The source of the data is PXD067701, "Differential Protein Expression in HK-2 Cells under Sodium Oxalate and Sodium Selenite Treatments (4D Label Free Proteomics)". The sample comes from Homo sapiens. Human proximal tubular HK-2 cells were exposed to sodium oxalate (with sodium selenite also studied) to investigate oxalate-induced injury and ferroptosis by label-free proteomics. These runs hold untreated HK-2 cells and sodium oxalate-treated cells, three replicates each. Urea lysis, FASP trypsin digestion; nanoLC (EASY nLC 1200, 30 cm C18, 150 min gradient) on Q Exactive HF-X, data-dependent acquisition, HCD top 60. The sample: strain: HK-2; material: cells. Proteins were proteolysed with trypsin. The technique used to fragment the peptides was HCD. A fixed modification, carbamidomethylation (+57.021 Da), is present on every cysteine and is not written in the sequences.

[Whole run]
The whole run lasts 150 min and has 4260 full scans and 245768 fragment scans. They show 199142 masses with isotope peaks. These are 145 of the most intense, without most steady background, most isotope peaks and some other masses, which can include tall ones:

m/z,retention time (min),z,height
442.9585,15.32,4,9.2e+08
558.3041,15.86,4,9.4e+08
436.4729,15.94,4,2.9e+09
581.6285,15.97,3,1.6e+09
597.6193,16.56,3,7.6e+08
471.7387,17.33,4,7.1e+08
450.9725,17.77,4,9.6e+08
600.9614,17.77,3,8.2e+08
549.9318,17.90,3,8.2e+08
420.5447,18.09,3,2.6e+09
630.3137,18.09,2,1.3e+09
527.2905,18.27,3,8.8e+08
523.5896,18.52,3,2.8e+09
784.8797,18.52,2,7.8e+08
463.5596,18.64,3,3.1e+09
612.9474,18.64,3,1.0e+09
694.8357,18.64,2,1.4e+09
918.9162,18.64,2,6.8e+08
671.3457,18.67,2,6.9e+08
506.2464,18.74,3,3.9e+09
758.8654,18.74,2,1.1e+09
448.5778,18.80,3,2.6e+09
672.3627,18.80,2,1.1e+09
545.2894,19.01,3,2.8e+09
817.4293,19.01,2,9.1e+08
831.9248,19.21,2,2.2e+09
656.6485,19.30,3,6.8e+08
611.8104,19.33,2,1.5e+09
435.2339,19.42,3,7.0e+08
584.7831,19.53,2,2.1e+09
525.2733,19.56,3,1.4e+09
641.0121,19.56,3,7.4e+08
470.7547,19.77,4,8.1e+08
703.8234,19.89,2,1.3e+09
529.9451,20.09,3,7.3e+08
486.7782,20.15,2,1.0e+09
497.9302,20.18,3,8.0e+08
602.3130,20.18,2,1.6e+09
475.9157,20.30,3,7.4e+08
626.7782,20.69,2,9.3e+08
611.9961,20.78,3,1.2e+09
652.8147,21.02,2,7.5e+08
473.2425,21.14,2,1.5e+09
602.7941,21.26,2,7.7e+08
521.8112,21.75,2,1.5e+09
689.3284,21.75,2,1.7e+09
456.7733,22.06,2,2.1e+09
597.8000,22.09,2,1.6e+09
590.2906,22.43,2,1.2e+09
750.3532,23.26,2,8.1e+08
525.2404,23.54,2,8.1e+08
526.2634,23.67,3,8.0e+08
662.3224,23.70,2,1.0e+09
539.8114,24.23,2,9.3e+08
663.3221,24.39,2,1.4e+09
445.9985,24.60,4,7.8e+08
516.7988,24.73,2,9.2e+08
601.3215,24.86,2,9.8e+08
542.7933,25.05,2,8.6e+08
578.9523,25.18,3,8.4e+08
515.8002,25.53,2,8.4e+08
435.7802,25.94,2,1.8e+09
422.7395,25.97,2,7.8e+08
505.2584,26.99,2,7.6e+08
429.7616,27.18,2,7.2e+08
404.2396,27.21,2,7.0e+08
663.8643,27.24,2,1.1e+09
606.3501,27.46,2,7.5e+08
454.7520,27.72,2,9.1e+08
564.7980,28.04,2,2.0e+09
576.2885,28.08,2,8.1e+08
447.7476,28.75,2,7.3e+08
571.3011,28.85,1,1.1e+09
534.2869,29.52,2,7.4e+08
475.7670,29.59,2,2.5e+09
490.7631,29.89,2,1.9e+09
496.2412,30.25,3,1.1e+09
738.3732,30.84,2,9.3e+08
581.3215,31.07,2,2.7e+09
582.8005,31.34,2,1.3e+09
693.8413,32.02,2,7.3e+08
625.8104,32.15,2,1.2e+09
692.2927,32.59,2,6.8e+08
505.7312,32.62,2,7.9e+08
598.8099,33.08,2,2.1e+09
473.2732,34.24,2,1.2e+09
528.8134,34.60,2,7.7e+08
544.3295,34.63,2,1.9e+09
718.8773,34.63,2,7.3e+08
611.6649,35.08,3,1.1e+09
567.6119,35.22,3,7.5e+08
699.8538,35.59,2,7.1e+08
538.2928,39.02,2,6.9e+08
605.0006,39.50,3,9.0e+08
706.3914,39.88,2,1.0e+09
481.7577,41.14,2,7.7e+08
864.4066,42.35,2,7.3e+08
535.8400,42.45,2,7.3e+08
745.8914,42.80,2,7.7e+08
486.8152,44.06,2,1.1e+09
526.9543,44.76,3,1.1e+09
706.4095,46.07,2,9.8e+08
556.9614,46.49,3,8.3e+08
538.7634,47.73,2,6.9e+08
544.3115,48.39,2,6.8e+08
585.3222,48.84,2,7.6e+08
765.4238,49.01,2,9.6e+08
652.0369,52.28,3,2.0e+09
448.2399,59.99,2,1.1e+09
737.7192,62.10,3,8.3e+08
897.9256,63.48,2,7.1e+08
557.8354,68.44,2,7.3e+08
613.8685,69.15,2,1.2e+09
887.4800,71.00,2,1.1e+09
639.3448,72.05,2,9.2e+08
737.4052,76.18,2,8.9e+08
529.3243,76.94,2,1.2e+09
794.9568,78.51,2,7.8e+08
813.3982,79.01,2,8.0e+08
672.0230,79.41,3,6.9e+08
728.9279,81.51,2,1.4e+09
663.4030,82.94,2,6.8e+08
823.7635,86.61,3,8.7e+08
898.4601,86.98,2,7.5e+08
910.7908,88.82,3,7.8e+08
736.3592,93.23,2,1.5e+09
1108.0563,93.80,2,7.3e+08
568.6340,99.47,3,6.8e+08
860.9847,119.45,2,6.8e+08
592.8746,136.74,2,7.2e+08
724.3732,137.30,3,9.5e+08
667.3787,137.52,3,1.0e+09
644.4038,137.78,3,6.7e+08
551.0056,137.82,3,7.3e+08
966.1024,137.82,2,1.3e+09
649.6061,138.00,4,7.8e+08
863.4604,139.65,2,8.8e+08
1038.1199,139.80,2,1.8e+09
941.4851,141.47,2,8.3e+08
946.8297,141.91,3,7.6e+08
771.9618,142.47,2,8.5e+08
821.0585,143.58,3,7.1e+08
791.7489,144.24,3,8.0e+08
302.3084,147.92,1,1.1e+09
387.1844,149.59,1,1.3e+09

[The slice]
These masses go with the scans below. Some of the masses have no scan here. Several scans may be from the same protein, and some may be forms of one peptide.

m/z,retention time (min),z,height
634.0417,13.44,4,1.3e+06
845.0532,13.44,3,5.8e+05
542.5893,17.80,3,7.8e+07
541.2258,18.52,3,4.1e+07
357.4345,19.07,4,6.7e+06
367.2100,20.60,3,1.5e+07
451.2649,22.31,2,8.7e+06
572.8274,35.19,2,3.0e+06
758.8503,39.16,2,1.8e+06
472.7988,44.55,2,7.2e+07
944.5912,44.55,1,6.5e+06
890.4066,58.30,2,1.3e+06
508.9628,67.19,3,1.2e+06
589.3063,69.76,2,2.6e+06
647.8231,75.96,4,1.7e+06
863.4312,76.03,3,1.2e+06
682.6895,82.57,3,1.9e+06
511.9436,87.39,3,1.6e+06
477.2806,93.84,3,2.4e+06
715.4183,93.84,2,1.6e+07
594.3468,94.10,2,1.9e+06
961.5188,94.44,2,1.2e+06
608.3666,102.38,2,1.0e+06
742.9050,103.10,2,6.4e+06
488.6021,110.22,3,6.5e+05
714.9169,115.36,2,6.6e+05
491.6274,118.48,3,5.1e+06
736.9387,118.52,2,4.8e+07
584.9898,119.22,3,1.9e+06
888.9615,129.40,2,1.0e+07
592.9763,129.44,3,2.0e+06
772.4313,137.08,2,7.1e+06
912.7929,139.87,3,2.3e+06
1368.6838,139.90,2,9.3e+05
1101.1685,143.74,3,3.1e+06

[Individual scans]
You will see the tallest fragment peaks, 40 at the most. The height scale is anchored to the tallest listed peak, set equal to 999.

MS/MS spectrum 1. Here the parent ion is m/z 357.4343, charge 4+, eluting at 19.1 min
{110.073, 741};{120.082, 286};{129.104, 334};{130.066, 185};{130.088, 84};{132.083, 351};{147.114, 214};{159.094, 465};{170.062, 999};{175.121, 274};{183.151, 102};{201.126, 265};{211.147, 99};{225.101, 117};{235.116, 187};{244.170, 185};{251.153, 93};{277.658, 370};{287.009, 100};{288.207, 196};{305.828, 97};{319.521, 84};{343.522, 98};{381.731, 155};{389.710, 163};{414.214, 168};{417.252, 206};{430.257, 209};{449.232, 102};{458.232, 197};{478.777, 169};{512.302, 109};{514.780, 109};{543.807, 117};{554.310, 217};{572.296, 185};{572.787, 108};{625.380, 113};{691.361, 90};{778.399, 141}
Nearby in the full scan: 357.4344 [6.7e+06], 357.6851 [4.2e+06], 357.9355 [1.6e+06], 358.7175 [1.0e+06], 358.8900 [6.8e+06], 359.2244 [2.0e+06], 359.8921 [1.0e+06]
Ranking:
1. WPDLHSHHELR (99%)
Peak labels: 110.073 is imm H, 159.094 is imm W, 175.121 is y1, 225.101 is int(HS), 251.153 is int(LH), 277.658 is y4^2+, 288.207 is y2, 305.828 is y7^3+, 343.522 is y8^3+, 389.710 is y6^2+, 414.214 is y10^3+, 417.252 is y3, 449.232 is y7-H2O^2+, 458.232 is y7^2+, 514.780 is y8^2+, 554.310 is y4, 572.296 is y9^2+, 691.361 is y5, 778.399 is y6

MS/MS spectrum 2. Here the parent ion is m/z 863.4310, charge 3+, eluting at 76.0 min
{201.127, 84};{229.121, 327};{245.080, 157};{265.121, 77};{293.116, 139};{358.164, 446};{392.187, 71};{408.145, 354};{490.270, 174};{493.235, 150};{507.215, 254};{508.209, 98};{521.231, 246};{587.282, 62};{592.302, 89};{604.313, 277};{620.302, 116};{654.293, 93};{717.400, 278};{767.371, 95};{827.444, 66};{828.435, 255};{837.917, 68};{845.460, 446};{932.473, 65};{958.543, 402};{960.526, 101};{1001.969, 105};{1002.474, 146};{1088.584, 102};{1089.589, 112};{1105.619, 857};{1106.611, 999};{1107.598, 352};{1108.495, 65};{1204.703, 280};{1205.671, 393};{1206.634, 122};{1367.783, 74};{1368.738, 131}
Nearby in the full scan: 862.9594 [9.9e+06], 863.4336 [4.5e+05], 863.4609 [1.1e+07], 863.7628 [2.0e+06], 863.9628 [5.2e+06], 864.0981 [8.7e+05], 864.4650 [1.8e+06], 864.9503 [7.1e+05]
Ranking:
1. VSWAAAPHSIESFCLGHTEFVSR (60%)
2. something unlisted (40%)
Peak labels: 490.270 is y4-H2O, 620.302 is y5-NH3, 932.473 is y8, 1001.969 is y17^2+, 1002.474 is y17^2+ isotope

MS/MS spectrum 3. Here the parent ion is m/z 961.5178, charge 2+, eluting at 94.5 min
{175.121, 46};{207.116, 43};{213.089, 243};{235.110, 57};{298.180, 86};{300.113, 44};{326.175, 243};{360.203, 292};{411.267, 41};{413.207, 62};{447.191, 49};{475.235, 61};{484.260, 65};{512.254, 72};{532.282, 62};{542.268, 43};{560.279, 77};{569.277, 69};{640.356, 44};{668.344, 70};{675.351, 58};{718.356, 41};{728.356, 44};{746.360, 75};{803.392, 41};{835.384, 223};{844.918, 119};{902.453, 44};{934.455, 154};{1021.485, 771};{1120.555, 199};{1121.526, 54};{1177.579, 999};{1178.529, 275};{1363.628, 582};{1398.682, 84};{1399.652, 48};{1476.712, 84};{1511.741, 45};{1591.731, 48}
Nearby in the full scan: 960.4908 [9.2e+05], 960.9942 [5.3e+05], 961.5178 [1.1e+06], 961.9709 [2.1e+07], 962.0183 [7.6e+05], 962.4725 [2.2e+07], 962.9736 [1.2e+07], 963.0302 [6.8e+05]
Ranking:
1. PSLLITDSFNATYVQPR (60%)
2. something unlisted (40%)
Peak labels: 175.121 is y1, 298.180 is b3, 411.267 is b4, 1398.682 is y12

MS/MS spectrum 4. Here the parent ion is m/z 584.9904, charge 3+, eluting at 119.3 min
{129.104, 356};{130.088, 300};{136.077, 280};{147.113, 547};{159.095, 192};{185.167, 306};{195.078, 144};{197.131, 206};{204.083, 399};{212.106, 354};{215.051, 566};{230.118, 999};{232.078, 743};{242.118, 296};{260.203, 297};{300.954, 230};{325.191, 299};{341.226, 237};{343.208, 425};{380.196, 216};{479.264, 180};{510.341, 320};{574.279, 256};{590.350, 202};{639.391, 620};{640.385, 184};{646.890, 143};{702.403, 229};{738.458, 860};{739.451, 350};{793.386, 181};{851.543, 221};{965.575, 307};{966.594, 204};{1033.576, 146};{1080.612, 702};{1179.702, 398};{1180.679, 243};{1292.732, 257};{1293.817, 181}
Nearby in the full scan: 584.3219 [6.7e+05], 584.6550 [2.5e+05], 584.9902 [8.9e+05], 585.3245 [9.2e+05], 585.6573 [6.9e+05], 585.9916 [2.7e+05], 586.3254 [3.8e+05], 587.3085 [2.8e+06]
Ranking:
1. ACTQLVDNLVEHILK (99%)
Peak labels: 129.104 is y1-H2O, 130.088 is y1-NH3, 147.113 is y1, 204.083 is a2, 212.106 is int(TQ-H2O), 230.118 is int(TQ), 232.078 is b2, 260.203 is y2, 380.196 is int(EHI), 479.264 is int(LVEH), 510.341 is y4, 574.279 is b5, 590.350 is y10^2+, 639.391 is y5, 646.890 is y11^2+, 702.403 is y12-NH3^2+, 738.458 is y6, 851.543 is y7, 965.575 is y8, 1080.612 is y9, 1179.702 is y10, 1292.732 is y11

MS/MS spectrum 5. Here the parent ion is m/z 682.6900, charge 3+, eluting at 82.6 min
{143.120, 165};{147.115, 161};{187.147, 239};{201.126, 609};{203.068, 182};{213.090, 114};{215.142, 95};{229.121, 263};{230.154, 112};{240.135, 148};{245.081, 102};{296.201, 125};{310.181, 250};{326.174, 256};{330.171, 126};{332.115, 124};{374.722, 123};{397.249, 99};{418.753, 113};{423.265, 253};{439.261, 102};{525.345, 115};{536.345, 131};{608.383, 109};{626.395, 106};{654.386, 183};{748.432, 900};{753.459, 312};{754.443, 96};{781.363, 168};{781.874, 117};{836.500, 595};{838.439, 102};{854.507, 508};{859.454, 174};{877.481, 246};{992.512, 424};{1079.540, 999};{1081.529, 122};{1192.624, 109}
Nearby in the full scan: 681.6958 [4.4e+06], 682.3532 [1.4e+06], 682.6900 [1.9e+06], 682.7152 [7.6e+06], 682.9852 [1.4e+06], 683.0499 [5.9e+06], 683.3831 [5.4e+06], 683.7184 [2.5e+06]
Ranking: no reliable match

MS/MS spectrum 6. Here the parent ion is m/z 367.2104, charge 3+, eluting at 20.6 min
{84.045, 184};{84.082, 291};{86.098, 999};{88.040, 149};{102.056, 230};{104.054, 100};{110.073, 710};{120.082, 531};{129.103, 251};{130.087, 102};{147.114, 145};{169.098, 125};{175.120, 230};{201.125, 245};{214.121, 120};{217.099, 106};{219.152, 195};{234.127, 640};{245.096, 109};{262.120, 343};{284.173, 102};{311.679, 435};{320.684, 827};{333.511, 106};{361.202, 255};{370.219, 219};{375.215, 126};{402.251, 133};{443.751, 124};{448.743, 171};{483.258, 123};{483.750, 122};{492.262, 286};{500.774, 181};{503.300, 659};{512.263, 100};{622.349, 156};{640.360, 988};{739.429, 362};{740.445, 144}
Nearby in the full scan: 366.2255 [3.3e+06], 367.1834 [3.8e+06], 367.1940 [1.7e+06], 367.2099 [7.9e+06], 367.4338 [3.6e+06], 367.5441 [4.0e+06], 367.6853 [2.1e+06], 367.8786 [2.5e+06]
Ranking:
1. VNFVHTNLR (99%)
Peak labels: 86.098 is imm L/I, 110.073 is imm H, 120.082 is imm F, 175.120 is y1, 214.121 is b2, 234.127 is int(NF-CO), 262.120 is int(NF), 311.679 is y5-H2O^2+, 320.684 is y5^2+, 361.202 is precursor-H2O^3+, 370.219 is y6^2+, 402.251 is y3, 443.751 is y7^2+, 492.262 is y8-NH3^2+, 500.774 is y8^2+, 503.300 is y4, 622.349 is y5-H2O, 640.360 is y5, 739.429 is y6

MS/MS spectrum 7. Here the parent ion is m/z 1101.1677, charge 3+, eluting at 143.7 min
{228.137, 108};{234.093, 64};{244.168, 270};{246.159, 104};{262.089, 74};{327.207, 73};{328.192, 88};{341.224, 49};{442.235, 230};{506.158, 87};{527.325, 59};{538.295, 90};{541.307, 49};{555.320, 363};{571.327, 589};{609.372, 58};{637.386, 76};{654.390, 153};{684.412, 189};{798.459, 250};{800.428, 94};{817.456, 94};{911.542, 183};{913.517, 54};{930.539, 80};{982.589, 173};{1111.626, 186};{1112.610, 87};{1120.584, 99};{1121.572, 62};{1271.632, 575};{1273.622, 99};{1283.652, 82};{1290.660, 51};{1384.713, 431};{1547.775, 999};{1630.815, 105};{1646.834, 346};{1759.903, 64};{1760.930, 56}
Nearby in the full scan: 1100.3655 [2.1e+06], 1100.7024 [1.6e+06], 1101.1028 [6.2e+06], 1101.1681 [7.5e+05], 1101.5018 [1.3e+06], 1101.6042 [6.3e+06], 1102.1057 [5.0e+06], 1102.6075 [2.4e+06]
Ranking:
1. CTEDMTEDELREFFSQYGDVMDVFIPK (60%)
2. something unlisted (40%)
Peak labels: 234.093 is a2, 244.168 is y2, 262.089 is b2, 506.158 is b4, 1120.584 is y10, 1273.622 is y21-H2O^2+, 1283.652 is y11

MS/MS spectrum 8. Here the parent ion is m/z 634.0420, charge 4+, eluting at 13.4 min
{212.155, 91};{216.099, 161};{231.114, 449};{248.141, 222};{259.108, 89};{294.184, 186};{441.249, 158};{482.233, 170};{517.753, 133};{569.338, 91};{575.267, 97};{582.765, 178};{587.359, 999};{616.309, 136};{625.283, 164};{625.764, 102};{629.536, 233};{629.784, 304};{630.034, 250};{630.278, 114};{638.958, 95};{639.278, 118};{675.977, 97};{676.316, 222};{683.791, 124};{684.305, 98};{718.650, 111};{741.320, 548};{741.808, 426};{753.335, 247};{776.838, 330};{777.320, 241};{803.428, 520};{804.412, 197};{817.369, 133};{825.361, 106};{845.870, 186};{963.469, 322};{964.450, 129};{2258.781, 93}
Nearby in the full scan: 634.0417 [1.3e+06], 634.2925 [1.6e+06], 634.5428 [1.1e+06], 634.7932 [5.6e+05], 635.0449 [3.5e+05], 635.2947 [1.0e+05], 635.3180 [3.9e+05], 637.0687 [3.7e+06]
Ranking:
1. QFSQQSHGPGQSDDACSEPTNKK (90%)
Peak labels: 216.099 is int(SQ), 248.141 is a2, 259.108 is b2-NH3, 294.184 is y5^2+, 441.249 is int(PTNK), 482.233 is y8^2+, 517.753 is y9^2+, 569.338 is y5-H2O, 575.267 is y10^2+, 582.765 is b11-H2O^2+, 587.359 is y5, 629.536 is precursor-H2O^4+, 629.784 is precursor-NH3^4+, 630.034 is precursor-NH3^4+ isotope, 638.958 is y18^3+, 683.791 is b13-H2O^2+, 741.320 is b14-H2O^2+, 741.808 is b14-NH3^2+, 753.335 is y21^3+, 776.838 is b15-H2O^2+, 777.320 is b15-NH3^2+, 803.428 is y7, 817.369 is y15^2+, 825.361 is b7-H2O, 845.870 is y16^2+, 963.469 is y8

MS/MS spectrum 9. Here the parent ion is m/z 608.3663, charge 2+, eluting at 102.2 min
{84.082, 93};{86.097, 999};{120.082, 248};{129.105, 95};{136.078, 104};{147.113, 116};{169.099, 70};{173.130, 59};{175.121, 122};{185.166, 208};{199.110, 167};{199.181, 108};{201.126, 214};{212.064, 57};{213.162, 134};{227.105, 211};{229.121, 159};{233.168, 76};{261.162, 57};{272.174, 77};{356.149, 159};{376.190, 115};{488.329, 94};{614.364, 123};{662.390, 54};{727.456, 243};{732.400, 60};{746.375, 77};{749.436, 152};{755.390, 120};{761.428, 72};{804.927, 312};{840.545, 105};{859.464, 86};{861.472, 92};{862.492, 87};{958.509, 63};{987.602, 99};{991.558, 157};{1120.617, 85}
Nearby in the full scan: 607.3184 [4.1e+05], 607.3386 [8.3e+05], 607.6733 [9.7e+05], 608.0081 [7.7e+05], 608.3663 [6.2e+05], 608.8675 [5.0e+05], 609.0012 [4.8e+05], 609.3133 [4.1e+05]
Ranking:
1. DIFIIQTIPR (99%)
Peak labels: 86.097 is imm L/I, 120.082 is imm F, 175.121 is y1, 201.126 is a2, 229.121 is b2, 233.168 is int(IF-CO), 261.162 is int(IF), 272.174 is y2, 376.190 is b3, 614.364 is y5, 727.456 is y6, 840.545 is y7, 987.602 is y8

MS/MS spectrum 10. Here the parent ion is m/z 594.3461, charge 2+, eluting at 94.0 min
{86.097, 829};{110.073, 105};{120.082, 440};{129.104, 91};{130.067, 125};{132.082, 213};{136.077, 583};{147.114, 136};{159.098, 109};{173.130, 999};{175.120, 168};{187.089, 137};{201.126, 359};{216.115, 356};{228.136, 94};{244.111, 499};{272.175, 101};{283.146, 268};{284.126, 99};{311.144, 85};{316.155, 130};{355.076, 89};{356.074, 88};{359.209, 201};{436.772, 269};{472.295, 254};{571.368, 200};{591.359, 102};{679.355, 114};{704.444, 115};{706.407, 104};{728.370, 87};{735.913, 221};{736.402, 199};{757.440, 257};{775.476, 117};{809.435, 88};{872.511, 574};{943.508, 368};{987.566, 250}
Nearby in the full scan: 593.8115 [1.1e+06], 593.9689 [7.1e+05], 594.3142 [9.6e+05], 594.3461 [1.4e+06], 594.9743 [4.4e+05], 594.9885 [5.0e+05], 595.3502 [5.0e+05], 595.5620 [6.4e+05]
Ranking:
1. SIDPALSMLIK (99%)
Peak labels: 86.097 is imm L/I, 129.104 is y1-H2O, 147.114 is y1, 173.130 is a2, 201.126 is b2, 284.126 is int(DPA), 316.155 is b3, 436.772 is y8^2+, 591.359 is y5, 704.444 is y6, 775.476 is y7, 987.566 is y9

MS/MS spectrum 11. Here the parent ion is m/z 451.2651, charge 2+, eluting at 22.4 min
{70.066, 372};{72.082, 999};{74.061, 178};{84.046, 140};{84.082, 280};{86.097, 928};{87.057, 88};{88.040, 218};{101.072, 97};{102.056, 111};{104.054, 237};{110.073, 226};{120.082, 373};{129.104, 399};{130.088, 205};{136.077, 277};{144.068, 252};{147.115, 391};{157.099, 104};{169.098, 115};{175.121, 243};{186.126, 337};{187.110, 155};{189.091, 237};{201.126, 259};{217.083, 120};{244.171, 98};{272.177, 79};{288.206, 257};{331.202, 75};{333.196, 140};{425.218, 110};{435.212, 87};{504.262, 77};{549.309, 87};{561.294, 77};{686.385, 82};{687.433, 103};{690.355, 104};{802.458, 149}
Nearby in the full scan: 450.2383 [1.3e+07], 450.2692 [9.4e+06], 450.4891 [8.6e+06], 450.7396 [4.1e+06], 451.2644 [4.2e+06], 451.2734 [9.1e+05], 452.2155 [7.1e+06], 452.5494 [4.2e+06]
Ranking:
1. VGTQIDLR (30%)
2. something unlisted (70%)
Peak labels: 72.082 is imm V, 74.061 is imm T, 84.046 is imm Q-NH3, 86.097 is imm L/I, 88.040 is imm D, 101.072 is imm Q, 129.104 is a2, 157.099 is b2, 175.121 is y1, 288.206 is y2, 802.458 is y7

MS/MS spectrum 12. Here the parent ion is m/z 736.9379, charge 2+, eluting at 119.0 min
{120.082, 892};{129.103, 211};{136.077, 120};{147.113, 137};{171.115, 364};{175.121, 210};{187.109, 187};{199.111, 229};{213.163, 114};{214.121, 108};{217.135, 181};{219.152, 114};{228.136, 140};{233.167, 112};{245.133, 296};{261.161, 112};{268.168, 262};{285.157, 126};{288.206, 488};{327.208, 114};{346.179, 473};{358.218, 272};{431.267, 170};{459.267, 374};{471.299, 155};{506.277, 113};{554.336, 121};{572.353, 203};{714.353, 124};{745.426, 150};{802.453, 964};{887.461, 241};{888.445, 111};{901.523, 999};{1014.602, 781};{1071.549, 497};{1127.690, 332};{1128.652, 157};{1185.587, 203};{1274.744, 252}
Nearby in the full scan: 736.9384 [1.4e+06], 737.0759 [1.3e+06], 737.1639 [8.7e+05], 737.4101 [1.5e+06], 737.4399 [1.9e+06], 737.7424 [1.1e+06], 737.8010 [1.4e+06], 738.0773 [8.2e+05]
Ranking:
1. TPFLLVGTQIDLR (99%)
Peak labels: 120.082 is imm F, 171.115 is a2, 175.121 is y1, 199.111 is b2, 213.163 is int(LV), 217.135 is int(PF-CO), 233.167 is int(FL-CO), 245.133 is int(PF), 261.161 is int(FL), 288.206 is y2, 346.179 is b3, 358.218 is int(PFL), 431.267 is a4, 459.267 is b4, 471.299 is int(PFLL), 554.336 is b5-H2O, 572.353 is b5, 745.426 is y6, 802.453 is y7, 901.523 is y8, 1014.602 is y9, 1127.690 is y10, 1274.744 is y11

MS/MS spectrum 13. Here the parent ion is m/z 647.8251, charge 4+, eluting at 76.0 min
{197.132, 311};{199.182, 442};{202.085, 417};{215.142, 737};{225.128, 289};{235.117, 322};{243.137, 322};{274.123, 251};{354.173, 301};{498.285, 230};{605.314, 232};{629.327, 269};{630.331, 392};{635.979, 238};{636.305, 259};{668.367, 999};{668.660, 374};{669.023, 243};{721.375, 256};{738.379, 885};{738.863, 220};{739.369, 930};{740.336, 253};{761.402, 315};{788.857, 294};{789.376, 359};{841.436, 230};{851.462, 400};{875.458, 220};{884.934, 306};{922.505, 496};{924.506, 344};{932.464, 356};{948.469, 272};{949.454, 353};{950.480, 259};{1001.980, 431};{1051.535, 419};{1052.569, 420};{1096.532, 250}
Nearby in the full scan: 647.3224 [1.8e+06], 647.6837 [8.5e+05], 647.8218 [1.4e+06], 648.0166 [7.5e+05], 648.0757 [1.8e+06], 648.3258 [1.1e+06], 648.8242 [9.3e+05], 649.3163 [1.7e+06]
Ranking:
1. VSWAAAPHSIESFCLGHTEFVSR (90%)
Peak labels: 635.979 is y16^3+, 738.379 is y6, 739.369 is y20^3+, 875.458 is y7, 884.934 is y15^2+, 932.464 is y8, 1001.980 is y17^2+

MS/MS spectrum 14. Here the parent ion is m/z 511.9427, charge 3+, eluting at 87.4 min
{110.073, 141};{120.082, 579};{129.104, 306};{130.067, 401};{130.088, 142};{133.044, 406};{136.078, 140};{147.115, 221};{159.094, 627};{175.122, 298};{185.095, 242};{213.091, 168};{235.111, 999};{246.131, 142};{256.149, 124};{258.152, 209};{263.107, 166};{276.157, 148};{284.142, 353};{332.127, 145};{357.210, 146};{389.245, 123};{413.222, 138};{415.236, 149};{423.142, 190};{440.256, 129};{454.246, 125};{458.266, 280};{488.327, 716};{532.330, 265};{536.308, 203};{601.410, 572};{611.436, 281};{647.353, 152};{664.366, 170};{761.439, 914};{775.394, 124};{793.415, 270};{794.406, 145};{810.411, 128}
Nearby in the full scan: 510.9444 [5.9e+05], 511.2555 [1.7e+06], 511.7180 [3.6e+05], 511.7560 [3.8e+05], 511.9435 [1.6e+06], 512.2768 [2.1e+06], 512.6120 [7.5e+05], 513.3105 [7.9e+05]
Ranking:
1. DKLTPWEQFLEK (99%)
Peak labels: 120.082 is imm F, 129.104 is y1-H2O, 130.067 is y2-NH3^2+, 130.088 is y1-NH3, 147.115 is y1, 159.094 is imm W, 276.157 is y2, 357.210 is b3, 389.245 is y3, 440.256 is b4-H2O, 458.266 is b4, 536.308 is y4, 647.353 is y5-NH3, 664.366 is y5, 775.394 is y6-H2O, 793.415 is y6

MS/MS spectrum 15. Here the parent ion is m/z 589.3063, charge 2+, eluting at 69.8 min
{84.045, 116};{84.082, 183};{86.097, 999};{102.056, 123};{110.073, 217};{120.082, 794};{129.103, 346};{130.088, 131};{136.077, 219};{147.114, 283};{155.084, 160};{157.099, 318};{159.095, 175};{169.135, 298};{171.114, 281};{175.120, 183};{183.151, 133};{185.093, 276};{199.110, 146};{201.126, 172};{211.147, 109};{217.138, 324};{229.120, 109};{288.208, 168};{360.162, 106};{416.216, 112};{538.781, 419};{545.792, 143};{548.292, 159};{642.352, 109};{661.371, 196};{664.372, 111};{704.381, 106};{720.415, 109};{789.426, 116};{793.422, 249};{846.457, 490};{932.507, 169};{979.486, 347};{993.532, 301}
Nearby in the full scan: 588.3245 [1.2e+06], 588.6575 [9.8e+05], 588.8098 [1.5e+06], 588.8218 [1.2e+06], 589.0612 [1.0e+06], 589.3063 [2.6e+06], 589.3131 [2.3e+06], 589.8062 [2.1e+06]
Against scan 14, the neutral mass is about 356.21 Da lighter. Recurring here: that scan's y1, y5 and y6.
Ranking:
1. TPWEQFLEK (99%)
Peak labels: 84.045 is imm E-H2O, 84.082 is imm K-NH3, 86.097 is imm L/I, 102.056 is imm E, 120.082 is imm F, 129.103 is y1-H2O, 130.088 is y1-NH3, 147.114 is y1, 159.095 is imm W, 171.114 is a2, 199.110 is b2, 538.781 is y8^2+, 664.372 is y5, 793.422 is y6

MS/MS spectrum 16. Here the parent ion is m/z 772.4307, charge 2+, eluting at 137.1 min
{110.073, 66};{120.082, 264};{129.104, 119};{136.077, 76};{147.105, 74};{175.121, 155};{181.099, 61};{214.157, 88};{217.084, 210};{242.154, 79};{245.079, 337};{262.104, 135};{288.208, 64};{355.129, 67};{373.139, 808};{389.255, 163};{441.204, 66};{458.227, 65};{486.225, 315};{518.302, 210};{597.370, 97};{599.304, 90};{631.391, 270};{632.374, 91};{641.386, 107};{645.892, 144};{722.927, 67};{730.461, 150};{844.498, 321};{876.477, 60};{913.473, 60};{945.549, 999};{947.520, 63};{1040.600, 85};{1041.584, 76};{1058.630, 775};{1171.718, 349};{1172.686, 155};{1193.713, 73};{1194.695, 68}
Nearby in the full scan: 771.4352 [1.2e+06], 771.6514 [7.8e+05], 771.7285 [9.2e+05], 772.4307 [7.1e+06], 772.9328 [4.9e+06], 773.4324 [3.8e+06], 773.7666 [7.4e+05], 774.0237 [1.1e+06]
Ranking:
1. DEQLLTNVLETLR (99%)
Peak labels: 175.121 is y1, 214.157 is int(QL-CO), 217.084 is a2, 242.154 is int(QL), 245.079 is b2, 288.208 is y2, 355.129 is b3-H2O, 373.139 is b3, 389.255 is y3, 458.227 is a4, 486.225 is b4, 518.302 is y4, 599.304 is b5, 631.391 is y5, 641.386 is y11-H2O^2+, 730.461 is y6, 844.498 is y7, 913.473 is b8, 945.549 is y8, 1058.630 is y9, 1171.718 is y10

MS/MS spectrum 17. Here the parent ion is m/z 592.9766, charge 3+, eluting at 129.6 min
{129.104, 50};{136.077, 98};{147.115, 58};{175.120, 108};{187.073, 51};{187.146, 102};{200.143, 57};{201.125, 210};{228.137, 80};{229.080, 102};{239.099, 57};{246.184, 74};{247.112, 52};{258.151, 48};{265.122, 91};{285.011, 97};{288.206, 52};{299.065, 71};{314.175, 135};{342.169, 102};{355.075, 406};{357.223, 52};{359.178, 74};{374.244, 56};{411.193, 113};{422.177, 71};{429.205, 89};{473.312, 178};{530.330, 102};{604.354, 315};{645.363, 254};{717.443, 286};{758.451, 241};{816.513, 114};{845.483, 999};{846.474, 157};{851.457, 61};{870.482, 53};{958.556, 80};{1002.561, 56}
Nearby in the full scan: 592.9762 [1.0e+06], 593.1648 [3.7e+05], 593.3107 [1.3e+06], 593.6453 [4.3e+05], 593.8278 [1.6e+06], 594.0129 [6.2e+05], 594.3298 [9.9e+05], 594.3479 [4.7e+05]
Ranking:
1. EYFSTFGEVLMVQVK (99%)
Peak labels: 129.104 is y1-H2O, 136.077 is imm Y, 147.115 is y1, 246.184 is y2, 265.122 is a2, 359.178 is int(MVQ), 374.244 is y3, 422.177 is b3-H2O, 473.312 is y4, 604.354 is y5, 717.443 is y6, 816.513 is y7

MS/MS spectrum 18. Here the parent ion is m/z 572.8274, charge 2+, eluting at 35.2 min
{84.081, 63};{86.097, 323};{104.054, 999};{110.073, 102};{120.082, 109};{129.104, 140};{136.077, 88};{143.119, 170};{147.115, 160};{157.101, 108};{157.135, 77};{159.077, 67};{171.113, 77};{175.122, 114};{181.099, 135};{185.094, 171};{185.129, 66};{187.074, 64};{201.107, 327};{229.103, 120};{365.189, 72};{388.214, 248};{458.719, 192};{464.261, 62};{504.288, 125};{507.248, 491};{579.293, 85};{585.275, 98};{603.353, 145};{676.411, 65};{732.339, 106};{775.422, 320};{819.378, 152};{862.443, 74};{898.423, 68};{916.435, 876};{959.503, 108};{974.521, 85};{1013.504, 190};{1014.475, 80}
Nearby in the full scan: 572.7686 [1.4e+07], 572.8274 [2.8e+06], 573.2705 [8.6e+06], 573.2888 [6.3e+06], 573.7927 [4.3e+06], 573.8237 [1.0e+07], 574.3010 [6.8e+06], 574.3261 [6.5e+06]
Ranking:
1. GLGSNLVTEVR (70%)
2. something unlisted (30%)
Peak labels: 86.097 is imm L/I, 143.119 is a2, 171.113 is b2, 175.122 is y1, 504.288 is y4, 603.353 is y5, 974.521 is y9

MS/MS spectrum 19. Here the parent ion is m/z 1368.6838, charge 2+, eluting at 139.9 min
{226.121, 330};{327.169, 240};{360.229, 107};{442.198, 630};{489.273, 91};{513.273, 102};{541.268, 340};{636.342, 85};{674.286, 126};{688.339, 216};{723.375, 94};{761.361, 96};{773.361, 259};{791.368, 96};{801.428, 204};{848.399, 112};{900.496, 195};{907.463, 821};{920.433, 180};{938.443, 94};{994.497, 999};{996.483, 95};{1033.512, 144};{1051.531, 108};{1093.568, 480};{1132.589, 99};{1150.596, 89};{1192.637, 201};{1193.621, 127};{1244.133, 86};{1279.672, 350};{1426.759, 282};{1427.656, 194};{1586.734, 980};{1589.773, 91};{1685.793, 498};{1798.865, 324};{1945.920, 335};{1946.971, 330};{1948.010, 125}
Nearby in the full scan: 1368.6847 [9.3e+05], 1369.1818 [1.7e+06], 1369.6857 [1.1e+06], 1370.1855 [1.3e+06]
Ranking:
1. SYPQTDVFLVCFSVVSPSSFENVK (99%)
Peak labels: 226.121 is int(PQ), 327.169 is int(PQT), 360.229 is y3, 442.198 is int(PQTD), 489.273 is y4, 541.268 is int(PQTDV), 636.342 is y5, 674.286 is b6-H2O, 688.339 is int(PQTDVF), 723.375 is y6, 773.361 is b7-H2O, 791.368 is b7, 907.463 is y8, 920.433 is b8-H2O, 938.443 is b8, 994.497 is y9, 1033.512 is b9-H2O, 1051.531 is b9, 1093.568 is y10, 1132.589 is b10-H2O, 1150.596 is b10, 1192.637 is y11, 1279.672 is y12

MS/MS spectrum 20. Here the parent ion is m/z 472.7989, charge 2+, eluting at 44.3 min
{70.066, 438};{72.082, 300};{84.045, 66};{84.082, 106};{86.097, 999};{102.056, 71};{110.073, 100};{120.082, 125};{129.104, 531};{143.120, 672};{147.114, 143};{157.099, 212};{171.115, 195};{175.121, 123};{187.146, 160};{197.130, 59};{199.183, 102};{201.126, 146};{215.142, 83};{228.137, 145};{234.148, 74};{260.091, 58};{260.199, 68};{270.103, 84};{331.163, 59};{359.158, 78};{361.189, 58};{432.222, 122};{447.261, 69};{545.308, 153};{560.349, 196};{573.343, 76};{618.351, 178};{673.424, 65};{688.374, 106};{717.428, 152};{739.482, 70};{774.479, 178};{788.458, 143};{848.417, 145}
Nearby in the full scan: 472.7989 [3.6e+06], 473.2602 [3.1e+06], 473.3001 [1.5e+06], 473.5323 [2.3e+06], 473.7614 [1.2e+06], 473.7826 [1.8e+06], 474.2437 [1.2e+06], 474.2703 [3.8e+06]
Ranking:
1. GITLLNVSK (99%)
Peak labels: 72.082 is imm V, 84.082 is imm K-NH3, 86.097 is imm L/I, 129.104 is y1-H2O, 143.120 is a2, 147.114 is y1, 171.115 is b2, 187.146 is int(IT-CO), 197.130 is int(IT-H2O), 215.142 is int(IT), 228.137 is int(LN), 234.148 is y2, 447.261 is y4, 560.349 is y5, 673.424 is y6, 774.479 is y7

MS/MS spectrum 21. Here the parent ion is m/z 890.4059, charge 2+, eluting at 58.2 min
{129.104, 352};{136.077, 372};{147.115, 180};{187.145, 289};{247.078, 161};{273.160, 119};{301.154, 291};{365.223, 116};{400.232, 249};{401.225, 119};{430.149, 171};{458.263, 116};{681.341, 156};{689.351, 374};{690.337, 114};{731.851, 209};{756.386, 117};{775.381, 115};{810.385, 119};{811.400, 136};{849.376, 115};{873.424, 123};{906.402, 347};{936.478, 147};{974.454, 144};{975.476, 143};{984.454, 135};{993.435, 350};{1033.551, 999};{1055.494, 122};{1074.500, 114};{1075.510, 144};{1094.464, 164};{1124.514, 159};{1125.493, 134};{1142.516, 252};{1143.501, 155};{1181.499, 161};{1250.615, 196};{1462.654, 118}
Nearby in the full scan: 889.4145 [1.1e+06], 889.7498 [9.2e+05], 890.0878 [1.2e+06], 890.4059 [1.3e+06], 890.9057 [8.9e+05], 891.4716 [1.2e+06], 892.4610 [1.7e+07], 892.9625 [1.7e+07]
Ranking:
1. MDAPDGCPPAVYEVMK (90%)
Peak labels: 129.104 is y1-H2O, 136.077 is imm Y, 147.115 is y1, 247.078 is b2, 365.223 is int(PPAV), 430.149 is int(PDGC), 731.851 is y13^2+, 1033.551 is y9, 1250.615 is y11

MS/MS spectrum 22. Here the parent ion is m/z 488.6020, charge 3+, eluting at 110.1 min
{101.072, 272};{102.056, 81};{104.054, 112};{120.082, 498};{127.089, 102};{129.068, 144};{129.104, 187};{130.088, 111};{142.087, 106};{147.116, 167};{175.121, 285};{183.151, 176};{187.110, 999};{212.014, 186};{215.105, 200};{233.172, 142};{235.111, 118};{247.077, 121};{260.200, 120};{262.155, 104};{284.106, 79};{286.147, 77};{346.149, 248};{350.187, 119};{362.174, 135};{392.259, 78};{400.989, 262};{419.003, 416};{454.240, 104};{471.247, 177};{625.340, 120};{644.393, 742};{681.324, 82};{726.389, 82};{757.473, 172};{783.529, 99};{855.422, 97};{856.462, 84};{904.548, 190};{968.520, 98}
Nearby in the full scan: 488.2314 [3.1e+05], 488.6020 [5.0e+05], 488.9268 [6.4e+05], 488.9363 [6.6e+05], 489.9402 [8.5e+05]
Ranking:
1. DVMDVFIPKPFR (99%)
Peak labels: 104.054 is imm M, 120.082 is imm F, 175.121 is y1, 187.110 is a2, 215.105 is b2, 247.077 is int(MD), 346.149 is b3, 362.174 is int(DVF), 625.340 is y10^2+, 644.393 is y5, 757.473 is y6, 904.548 is y7

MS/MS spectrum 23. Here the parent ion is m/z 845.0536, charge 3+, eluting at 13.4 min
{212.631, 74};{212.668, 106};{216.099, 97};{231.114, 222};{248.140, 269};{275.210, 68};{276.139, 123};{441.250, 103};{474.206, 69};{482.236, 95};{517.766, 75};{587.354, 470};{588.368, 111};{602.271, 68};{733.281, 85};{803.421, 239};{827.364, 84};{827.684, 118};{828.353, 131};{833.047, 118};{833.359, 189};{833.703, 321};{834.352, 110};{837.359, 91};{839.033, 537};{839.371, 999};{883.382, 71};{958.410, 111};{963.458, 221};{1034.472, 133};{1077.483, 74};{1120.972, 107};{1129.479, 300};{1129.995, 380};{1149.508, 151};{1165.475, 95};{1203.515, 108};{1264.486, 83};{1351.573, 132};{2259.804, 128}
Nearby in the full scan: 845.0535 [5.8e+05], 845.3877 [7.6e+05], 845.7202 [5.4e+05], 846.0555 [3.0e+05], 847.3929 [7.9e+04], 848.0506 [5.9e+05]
The same neutral mass as scan 8, at another charge and at about the same time. Shared peaks include scan 8's y5, y7, y8 and y8^2+.
Ranking:
1. QFSQQSHGPGQSDDACSEPTNKK (90%)
Peak labels: 216.099 is int(SQ), 248.140 is a2, 275.210 is y2, 276.139 is b2, 474.206 is b4-NH3, 482.236 is y8^2+, 587.354 is y5, 803.421 is y7, 837.359 is y16-NH3^2+, 839.033 is precursor-H2O^3+, 839.371 is precursor-NH3^3+, 883.382 is b8-NH3, 963.458 is y8, 1077.483 is y20-NH3^2+, 1120.972 is y21-NH3^2+, 1129.479 is y21^2+, 1149.508 is y10, 1351.573 is y12

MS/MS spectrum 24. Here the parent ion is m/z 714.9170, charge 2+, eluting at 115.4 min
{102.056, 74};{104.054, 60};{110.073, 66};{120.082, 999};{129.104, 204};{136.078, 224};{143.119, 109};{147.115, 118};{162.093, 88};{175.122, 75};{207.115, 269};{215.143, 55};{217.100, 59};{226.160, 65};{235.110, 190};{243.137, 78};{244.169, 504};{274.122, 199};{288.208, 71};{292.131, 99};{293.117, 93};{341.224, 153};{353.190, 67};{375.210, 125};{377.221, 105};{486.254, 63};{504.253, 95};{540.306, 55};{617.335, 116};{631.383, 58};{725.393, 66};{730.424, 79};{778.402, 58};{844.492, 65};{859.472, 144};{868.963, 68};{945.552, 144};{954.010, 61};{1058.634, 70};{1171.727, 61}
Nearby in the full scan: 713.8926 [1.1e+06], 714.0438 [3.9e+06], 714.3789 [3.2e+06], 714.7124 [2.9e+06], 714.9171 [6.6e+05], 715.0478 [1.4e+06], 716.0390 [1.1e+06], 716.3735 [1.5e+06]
Relative to scan 16, the neutral mass is about 115.03 Da lighter. The peaks in common include that scan's y1, y2, y5, y7, y8, y9 and y10.
Ranking:
1. EQLLTNVLETLR (90%)
Peak labels: 102.056 is a1, 175.122 is y1, 288.208 is y2, 353.190 is b3-H2O, 631.383 is y5, 844.492 is y7, 945.552 is y8, 1058.634 is y9, 1171.727 is y10

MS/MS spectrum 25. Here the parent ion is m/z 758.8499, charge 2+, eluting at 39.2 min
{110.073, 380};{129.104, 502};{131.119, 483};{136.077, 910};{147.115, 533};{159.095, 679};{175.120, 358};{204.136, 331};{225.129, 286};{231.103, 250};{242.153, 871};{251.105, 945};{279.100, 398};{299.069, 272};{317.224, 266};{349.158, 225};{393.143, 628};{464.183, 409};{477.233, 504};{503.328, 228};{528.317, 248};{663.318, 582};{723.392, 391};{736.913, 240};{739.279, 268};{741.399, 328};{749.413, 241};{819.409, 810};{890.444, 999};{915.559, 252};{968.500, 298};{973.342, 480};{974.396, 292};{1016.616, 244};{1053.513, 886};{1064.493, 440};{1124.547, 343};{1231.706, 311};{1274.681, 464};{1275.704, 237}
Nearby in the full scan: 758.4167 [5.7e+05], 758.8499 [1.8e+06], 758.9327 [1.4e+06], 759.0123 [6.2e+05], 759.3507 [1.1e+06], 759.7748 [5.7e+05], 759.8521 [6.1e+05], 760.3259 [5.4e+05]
Ranking:
1. DYNAYAGVWSQDK (99%)
Peak labels: 129.104 is y1-H2O, 136.077 is imm Y, 147.115 is y1, 159.095 is imm W, 251.105 is a2, 279.100 is b2, 393.143 is b3, 464.183 is b4, 477.233 is y4, 663.318 is y5, 819.409 is y7, 890.444 is y8, 1053.513 is y9, 1124.547 is y10

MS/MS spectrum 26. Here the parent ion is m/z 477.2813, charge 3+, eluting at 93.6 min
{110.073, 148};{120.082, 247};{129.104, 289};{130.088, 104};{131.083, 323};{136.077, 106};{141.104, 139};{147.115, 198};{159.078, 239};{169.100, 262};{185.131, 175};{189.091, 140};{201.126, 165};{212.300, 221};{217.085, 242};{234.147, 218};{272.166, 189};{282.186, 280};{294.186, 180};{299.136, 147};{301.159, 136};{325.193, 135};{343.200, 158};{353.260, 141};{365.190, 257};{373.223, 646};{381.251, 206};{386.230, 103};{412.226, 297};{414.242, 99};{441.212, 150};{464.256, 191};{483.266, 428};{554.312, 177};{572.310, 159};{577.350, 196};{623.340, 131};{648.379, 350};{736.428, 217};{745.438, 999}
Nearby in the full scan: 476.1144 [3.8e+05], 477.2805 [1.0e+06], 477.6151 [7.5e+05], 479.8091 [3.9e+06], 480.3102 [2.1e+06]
Ranking:
1. SALAASALPALVMSK (99%)
Peak labels: 129.104 is y1-H2O, 130.088 is y1-NH3, 131.083 is a2, 141.104 is int(PA-CO), 147.115 is y1, 159.078 is b2, 169.100 is int(PA), 185.131 is int(AL), 234.147 is y2, 272.166 is b3, 282.186 is int(ALP), 325.193 is b4-H2O, 343.200 is b4, 365.190 is y3, 373.223 is y7^2+, 381.251 is int(PALV), 414.242 is b5, 464.256 is y4, 483.266 is b6-H2O, 572.310 is b7, 577.350 is y5, 648.379 is y6, 745.438 is y7

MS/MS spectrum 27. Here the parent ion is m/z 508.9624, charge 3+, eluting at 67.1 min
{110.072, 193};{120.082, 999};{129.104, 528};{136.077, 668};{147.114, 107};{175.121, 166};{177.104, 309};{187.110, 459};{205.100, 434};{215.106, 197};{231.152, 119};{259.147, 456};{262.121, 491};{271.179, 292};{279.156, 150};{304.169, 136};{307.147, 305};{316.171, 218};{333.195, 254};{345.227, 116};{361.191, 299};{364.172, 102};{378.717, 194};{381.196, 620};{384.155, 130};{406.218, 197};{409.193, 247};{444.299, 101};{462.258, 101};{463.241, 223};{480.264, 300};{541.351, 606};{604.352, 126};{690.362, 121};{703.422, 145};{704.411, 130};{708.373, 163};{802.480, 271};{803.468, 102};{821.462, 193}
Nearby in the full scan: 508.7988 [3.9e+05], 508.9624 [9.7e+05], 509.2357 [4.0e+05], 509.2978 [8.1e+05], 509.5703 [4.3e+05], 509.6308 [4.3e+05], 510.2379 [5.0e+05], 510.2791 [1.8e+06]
Ranking:
1. GAEHLSLLYPVAVR (90%)
Peak labels: 110.072 is imm H, 136.077 is imm Y, 175.121 is y1, 271.179 is y5^2+, 345.227 is y3, 444.299 is y4, 541.351 is y5, 690.362 is b7-H2O, 704.411 is y6, 708.373 is b7, 821.462 is b8

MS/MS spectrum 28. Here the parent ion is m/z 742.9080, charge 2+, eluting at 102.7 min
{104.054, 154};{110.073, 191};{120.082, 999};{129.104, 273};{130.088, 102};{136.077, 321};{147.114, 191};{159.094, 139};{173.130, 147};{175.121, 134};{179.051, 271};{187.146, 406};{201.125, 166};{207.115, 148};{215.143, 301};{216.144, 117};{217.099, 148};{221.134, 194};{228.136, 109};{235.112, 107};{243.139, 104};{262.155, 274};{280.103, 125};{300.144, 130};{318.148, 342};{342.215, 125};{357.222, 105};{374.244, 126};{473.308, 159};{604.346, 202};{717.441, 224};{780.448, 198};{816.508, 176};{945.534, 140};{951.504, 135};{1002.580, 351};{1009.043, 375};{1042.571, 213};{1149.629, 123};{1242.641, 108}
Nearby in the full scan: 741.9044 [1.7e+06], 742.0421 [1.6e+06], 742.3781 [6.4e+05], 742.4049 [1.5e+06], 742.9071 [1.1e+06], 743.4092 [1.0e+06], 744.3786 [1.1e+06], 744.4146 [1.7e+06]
Against scan 17, this peptide measures about 292.11 Da lighter. Recurring here: scan 17's y1, y3, y4, y5, y6 and y7.
Ranking:
1. FSTFGEVLMVQVK (99%)
Peak labels: 104.054 is imm M, 120.082 is imm F, 129.104 is y1-H2O, 130.088 is y1-NH3, 147.114 is y1, 207.115 is a2, 217.099 is b2-H2O, 228.136 is int(VQ), 235.112 is b2, 318.148 is b3-H2O, 357.222 is y3-NH3, 374.244 is y3, 473.308 is y4, 604.346 is y5, 717.441 is y6, 816.508 is y7, 945.534 is y8, 1002.580 is y9, 1149.629 is y10

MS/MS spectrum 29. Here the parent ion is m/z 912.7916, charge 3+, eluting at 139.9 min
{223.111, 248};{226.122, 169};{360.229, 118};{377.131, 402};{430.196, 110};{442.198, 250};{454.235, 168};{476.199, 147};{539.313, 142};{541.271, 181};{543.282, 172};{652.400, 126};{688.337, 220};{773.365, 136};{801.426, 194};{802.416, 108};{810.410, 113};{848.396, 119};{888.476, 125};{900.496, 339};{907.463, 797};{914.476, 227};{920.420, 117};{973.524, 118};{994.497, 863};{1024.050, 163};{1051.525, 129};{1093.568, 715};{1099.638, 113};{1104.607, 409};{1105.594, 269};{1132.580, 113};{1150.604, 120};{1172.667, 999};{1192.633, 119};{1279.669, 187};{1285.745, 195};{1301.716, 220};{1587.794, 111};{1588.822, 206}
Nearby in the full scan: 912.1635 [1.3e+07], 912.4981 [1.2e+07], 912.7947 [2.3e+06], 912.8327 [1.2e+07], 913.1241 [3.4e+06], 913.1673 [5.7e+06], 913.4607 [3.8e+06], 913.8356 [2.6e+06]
The same neutral mass as scan 19, at another charge and at about the same time. Recurring here: scan 19's b9, y3, y8, y9, y10, y11 and y12.
Ranking:
1. SYPQTDVFLVCFSVVSPSSFENVK (90%)
Peak labels: 223.111 is a2, 360.229 is y3, 442.198 is int(PQTD), 454.235 is y8^2+, 541.271 is int(PQTDV), 688.337 is int(PQTDVF), 810.410 is y7, 907.463 is y8, 920.420 is b8-H2O, 994.497 is y9, 1051.525 is b9, 1093.568 is y10, 1132.580 is b10-H2O, 1192.633 is y11, 1279.669 is y12

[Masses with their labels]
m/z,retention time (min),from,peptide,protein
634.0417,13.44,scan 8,QFSQQSHGPGQSDDACSEPTNKK,a variant or close relative of HNF1B
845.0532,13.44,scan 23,QFSQQSHGPGQSDDACSEPTNKK,a variant or close relative of HNF1B
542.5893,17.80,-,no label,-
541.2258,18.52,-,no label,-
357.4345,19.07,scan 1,WPDLHSHHELR,SMAD3
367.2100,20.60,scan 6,VNFVHTNLR,RPL4
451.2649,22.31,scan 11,VGTQIDLR (only a guess),"CDC42, if the peptide is right"
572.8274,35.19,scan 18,GLGSNLVTEVR (uncertain),"HNF1B (or a close relative), if the peptide is right"
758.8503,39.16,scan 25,DYNAYAGVWSQDK,YTHDF3
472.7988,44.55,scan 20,GITLLNVSK,RPL4
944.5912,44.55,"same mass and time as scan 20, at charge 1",GITLLNVSK,RPL4
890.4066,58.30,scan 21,MDAPDGCPPAVYEVMK,CSK
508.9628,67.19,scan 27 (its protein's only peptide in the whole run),GAEHLSLLYPVAVR,SHB (rests on one peptide)
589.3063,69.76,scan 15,TPWEQFLEK,ESF1
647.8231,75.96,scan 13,VSWAAAPHSIESFCLGHTEFVSR,WDR4
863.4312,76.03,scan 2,VSWAAAPHSIESFCLGHTEFVSR (uncertain),"WDR4, if the peptide is right"
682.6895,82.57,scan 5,no label,-
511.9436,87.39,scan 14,DKLTPWEQFLEK,ESF1
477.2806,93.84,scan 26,SALAASALPALVMSK,RPL4
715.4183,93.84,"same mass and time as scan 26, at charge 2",SALAASALPALVMSK,RPL4
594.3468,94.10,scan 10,SIDPALSMLIK,ESF1
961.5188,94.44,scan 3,PSLLITDSFNATYVQPR (uncertain),"CPSF2, if the peptide is right"
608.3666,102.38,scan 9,DIFIIQTIPR,PRPSAP1
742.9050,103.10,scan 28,FSTFGEVLMVQVK,TARDBP
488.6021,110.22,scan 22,DVMDVFIPKPFR,TARDBP
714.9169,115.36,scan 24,EQLLTNVLETLR,CPSF2
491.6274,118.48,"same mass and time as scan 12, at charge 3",TPFLLVGTQIDLR,CDC42
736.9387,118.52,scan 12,TPFLLVGTQIDLR,CDC42
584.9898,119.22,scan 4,ACTQLVDNLVEHILK,NIPBL
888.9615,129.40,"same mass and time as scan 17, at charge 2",EYFSTFGEVLMVQVK,TARDBP
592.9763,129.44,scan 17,EYFSTFGEVLMVQVK,TARDBP
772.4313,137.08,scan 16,DEQLLTNVLETLR,CPSF2
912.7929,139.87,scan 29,SYPQTDVFLVCFSVVSPSSFENVK,CDC42
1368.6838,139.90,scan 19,SYPQTDVFLVCFSVVSPSSFENVK,CDC42
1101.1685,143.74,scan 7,CTEDMTEDELREFFSQYGDVMDVFIPK (uncertain),"TARDBP, if the peptide is right"

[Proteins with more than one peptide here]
- Scans 6, 20 and 26: 3 peptides of Large ribosomal subunit protein uL4 (RPL4, P36578). These scans cover residues 37-45, 126-140 and 226-234 of its 427 residues.
- Scans 10, 14 and 15: 3 peptides of ESF1 homolog (ESF1, Q9H501). These scans cover residues 627-638 and 823-833 of its 851 residues.
- Scans 12, 19 and 29: 2 peptides of Cell division control protein 42 homolog (CDC42, P60953). These scans cover residues 71-94 and 108-120 of its 191 residues. Scan 11 may belong here too.
- Scans 16 and 24: 2 peptides of Cleavage and polyadenylation specificity factor subunit 2 (CPSF2, Q9P2I0). These scans cover residues 216-228 of its 782 residues. Scan 3 may belong here too.
- Scans 17, 22 and 28: 3 peptides of TAR DNA-binding protein 43 (TARDBP, Q13148). These scans cover residues 122-136 and 216-227 of its 414 residues. Scan 7 may belong here too.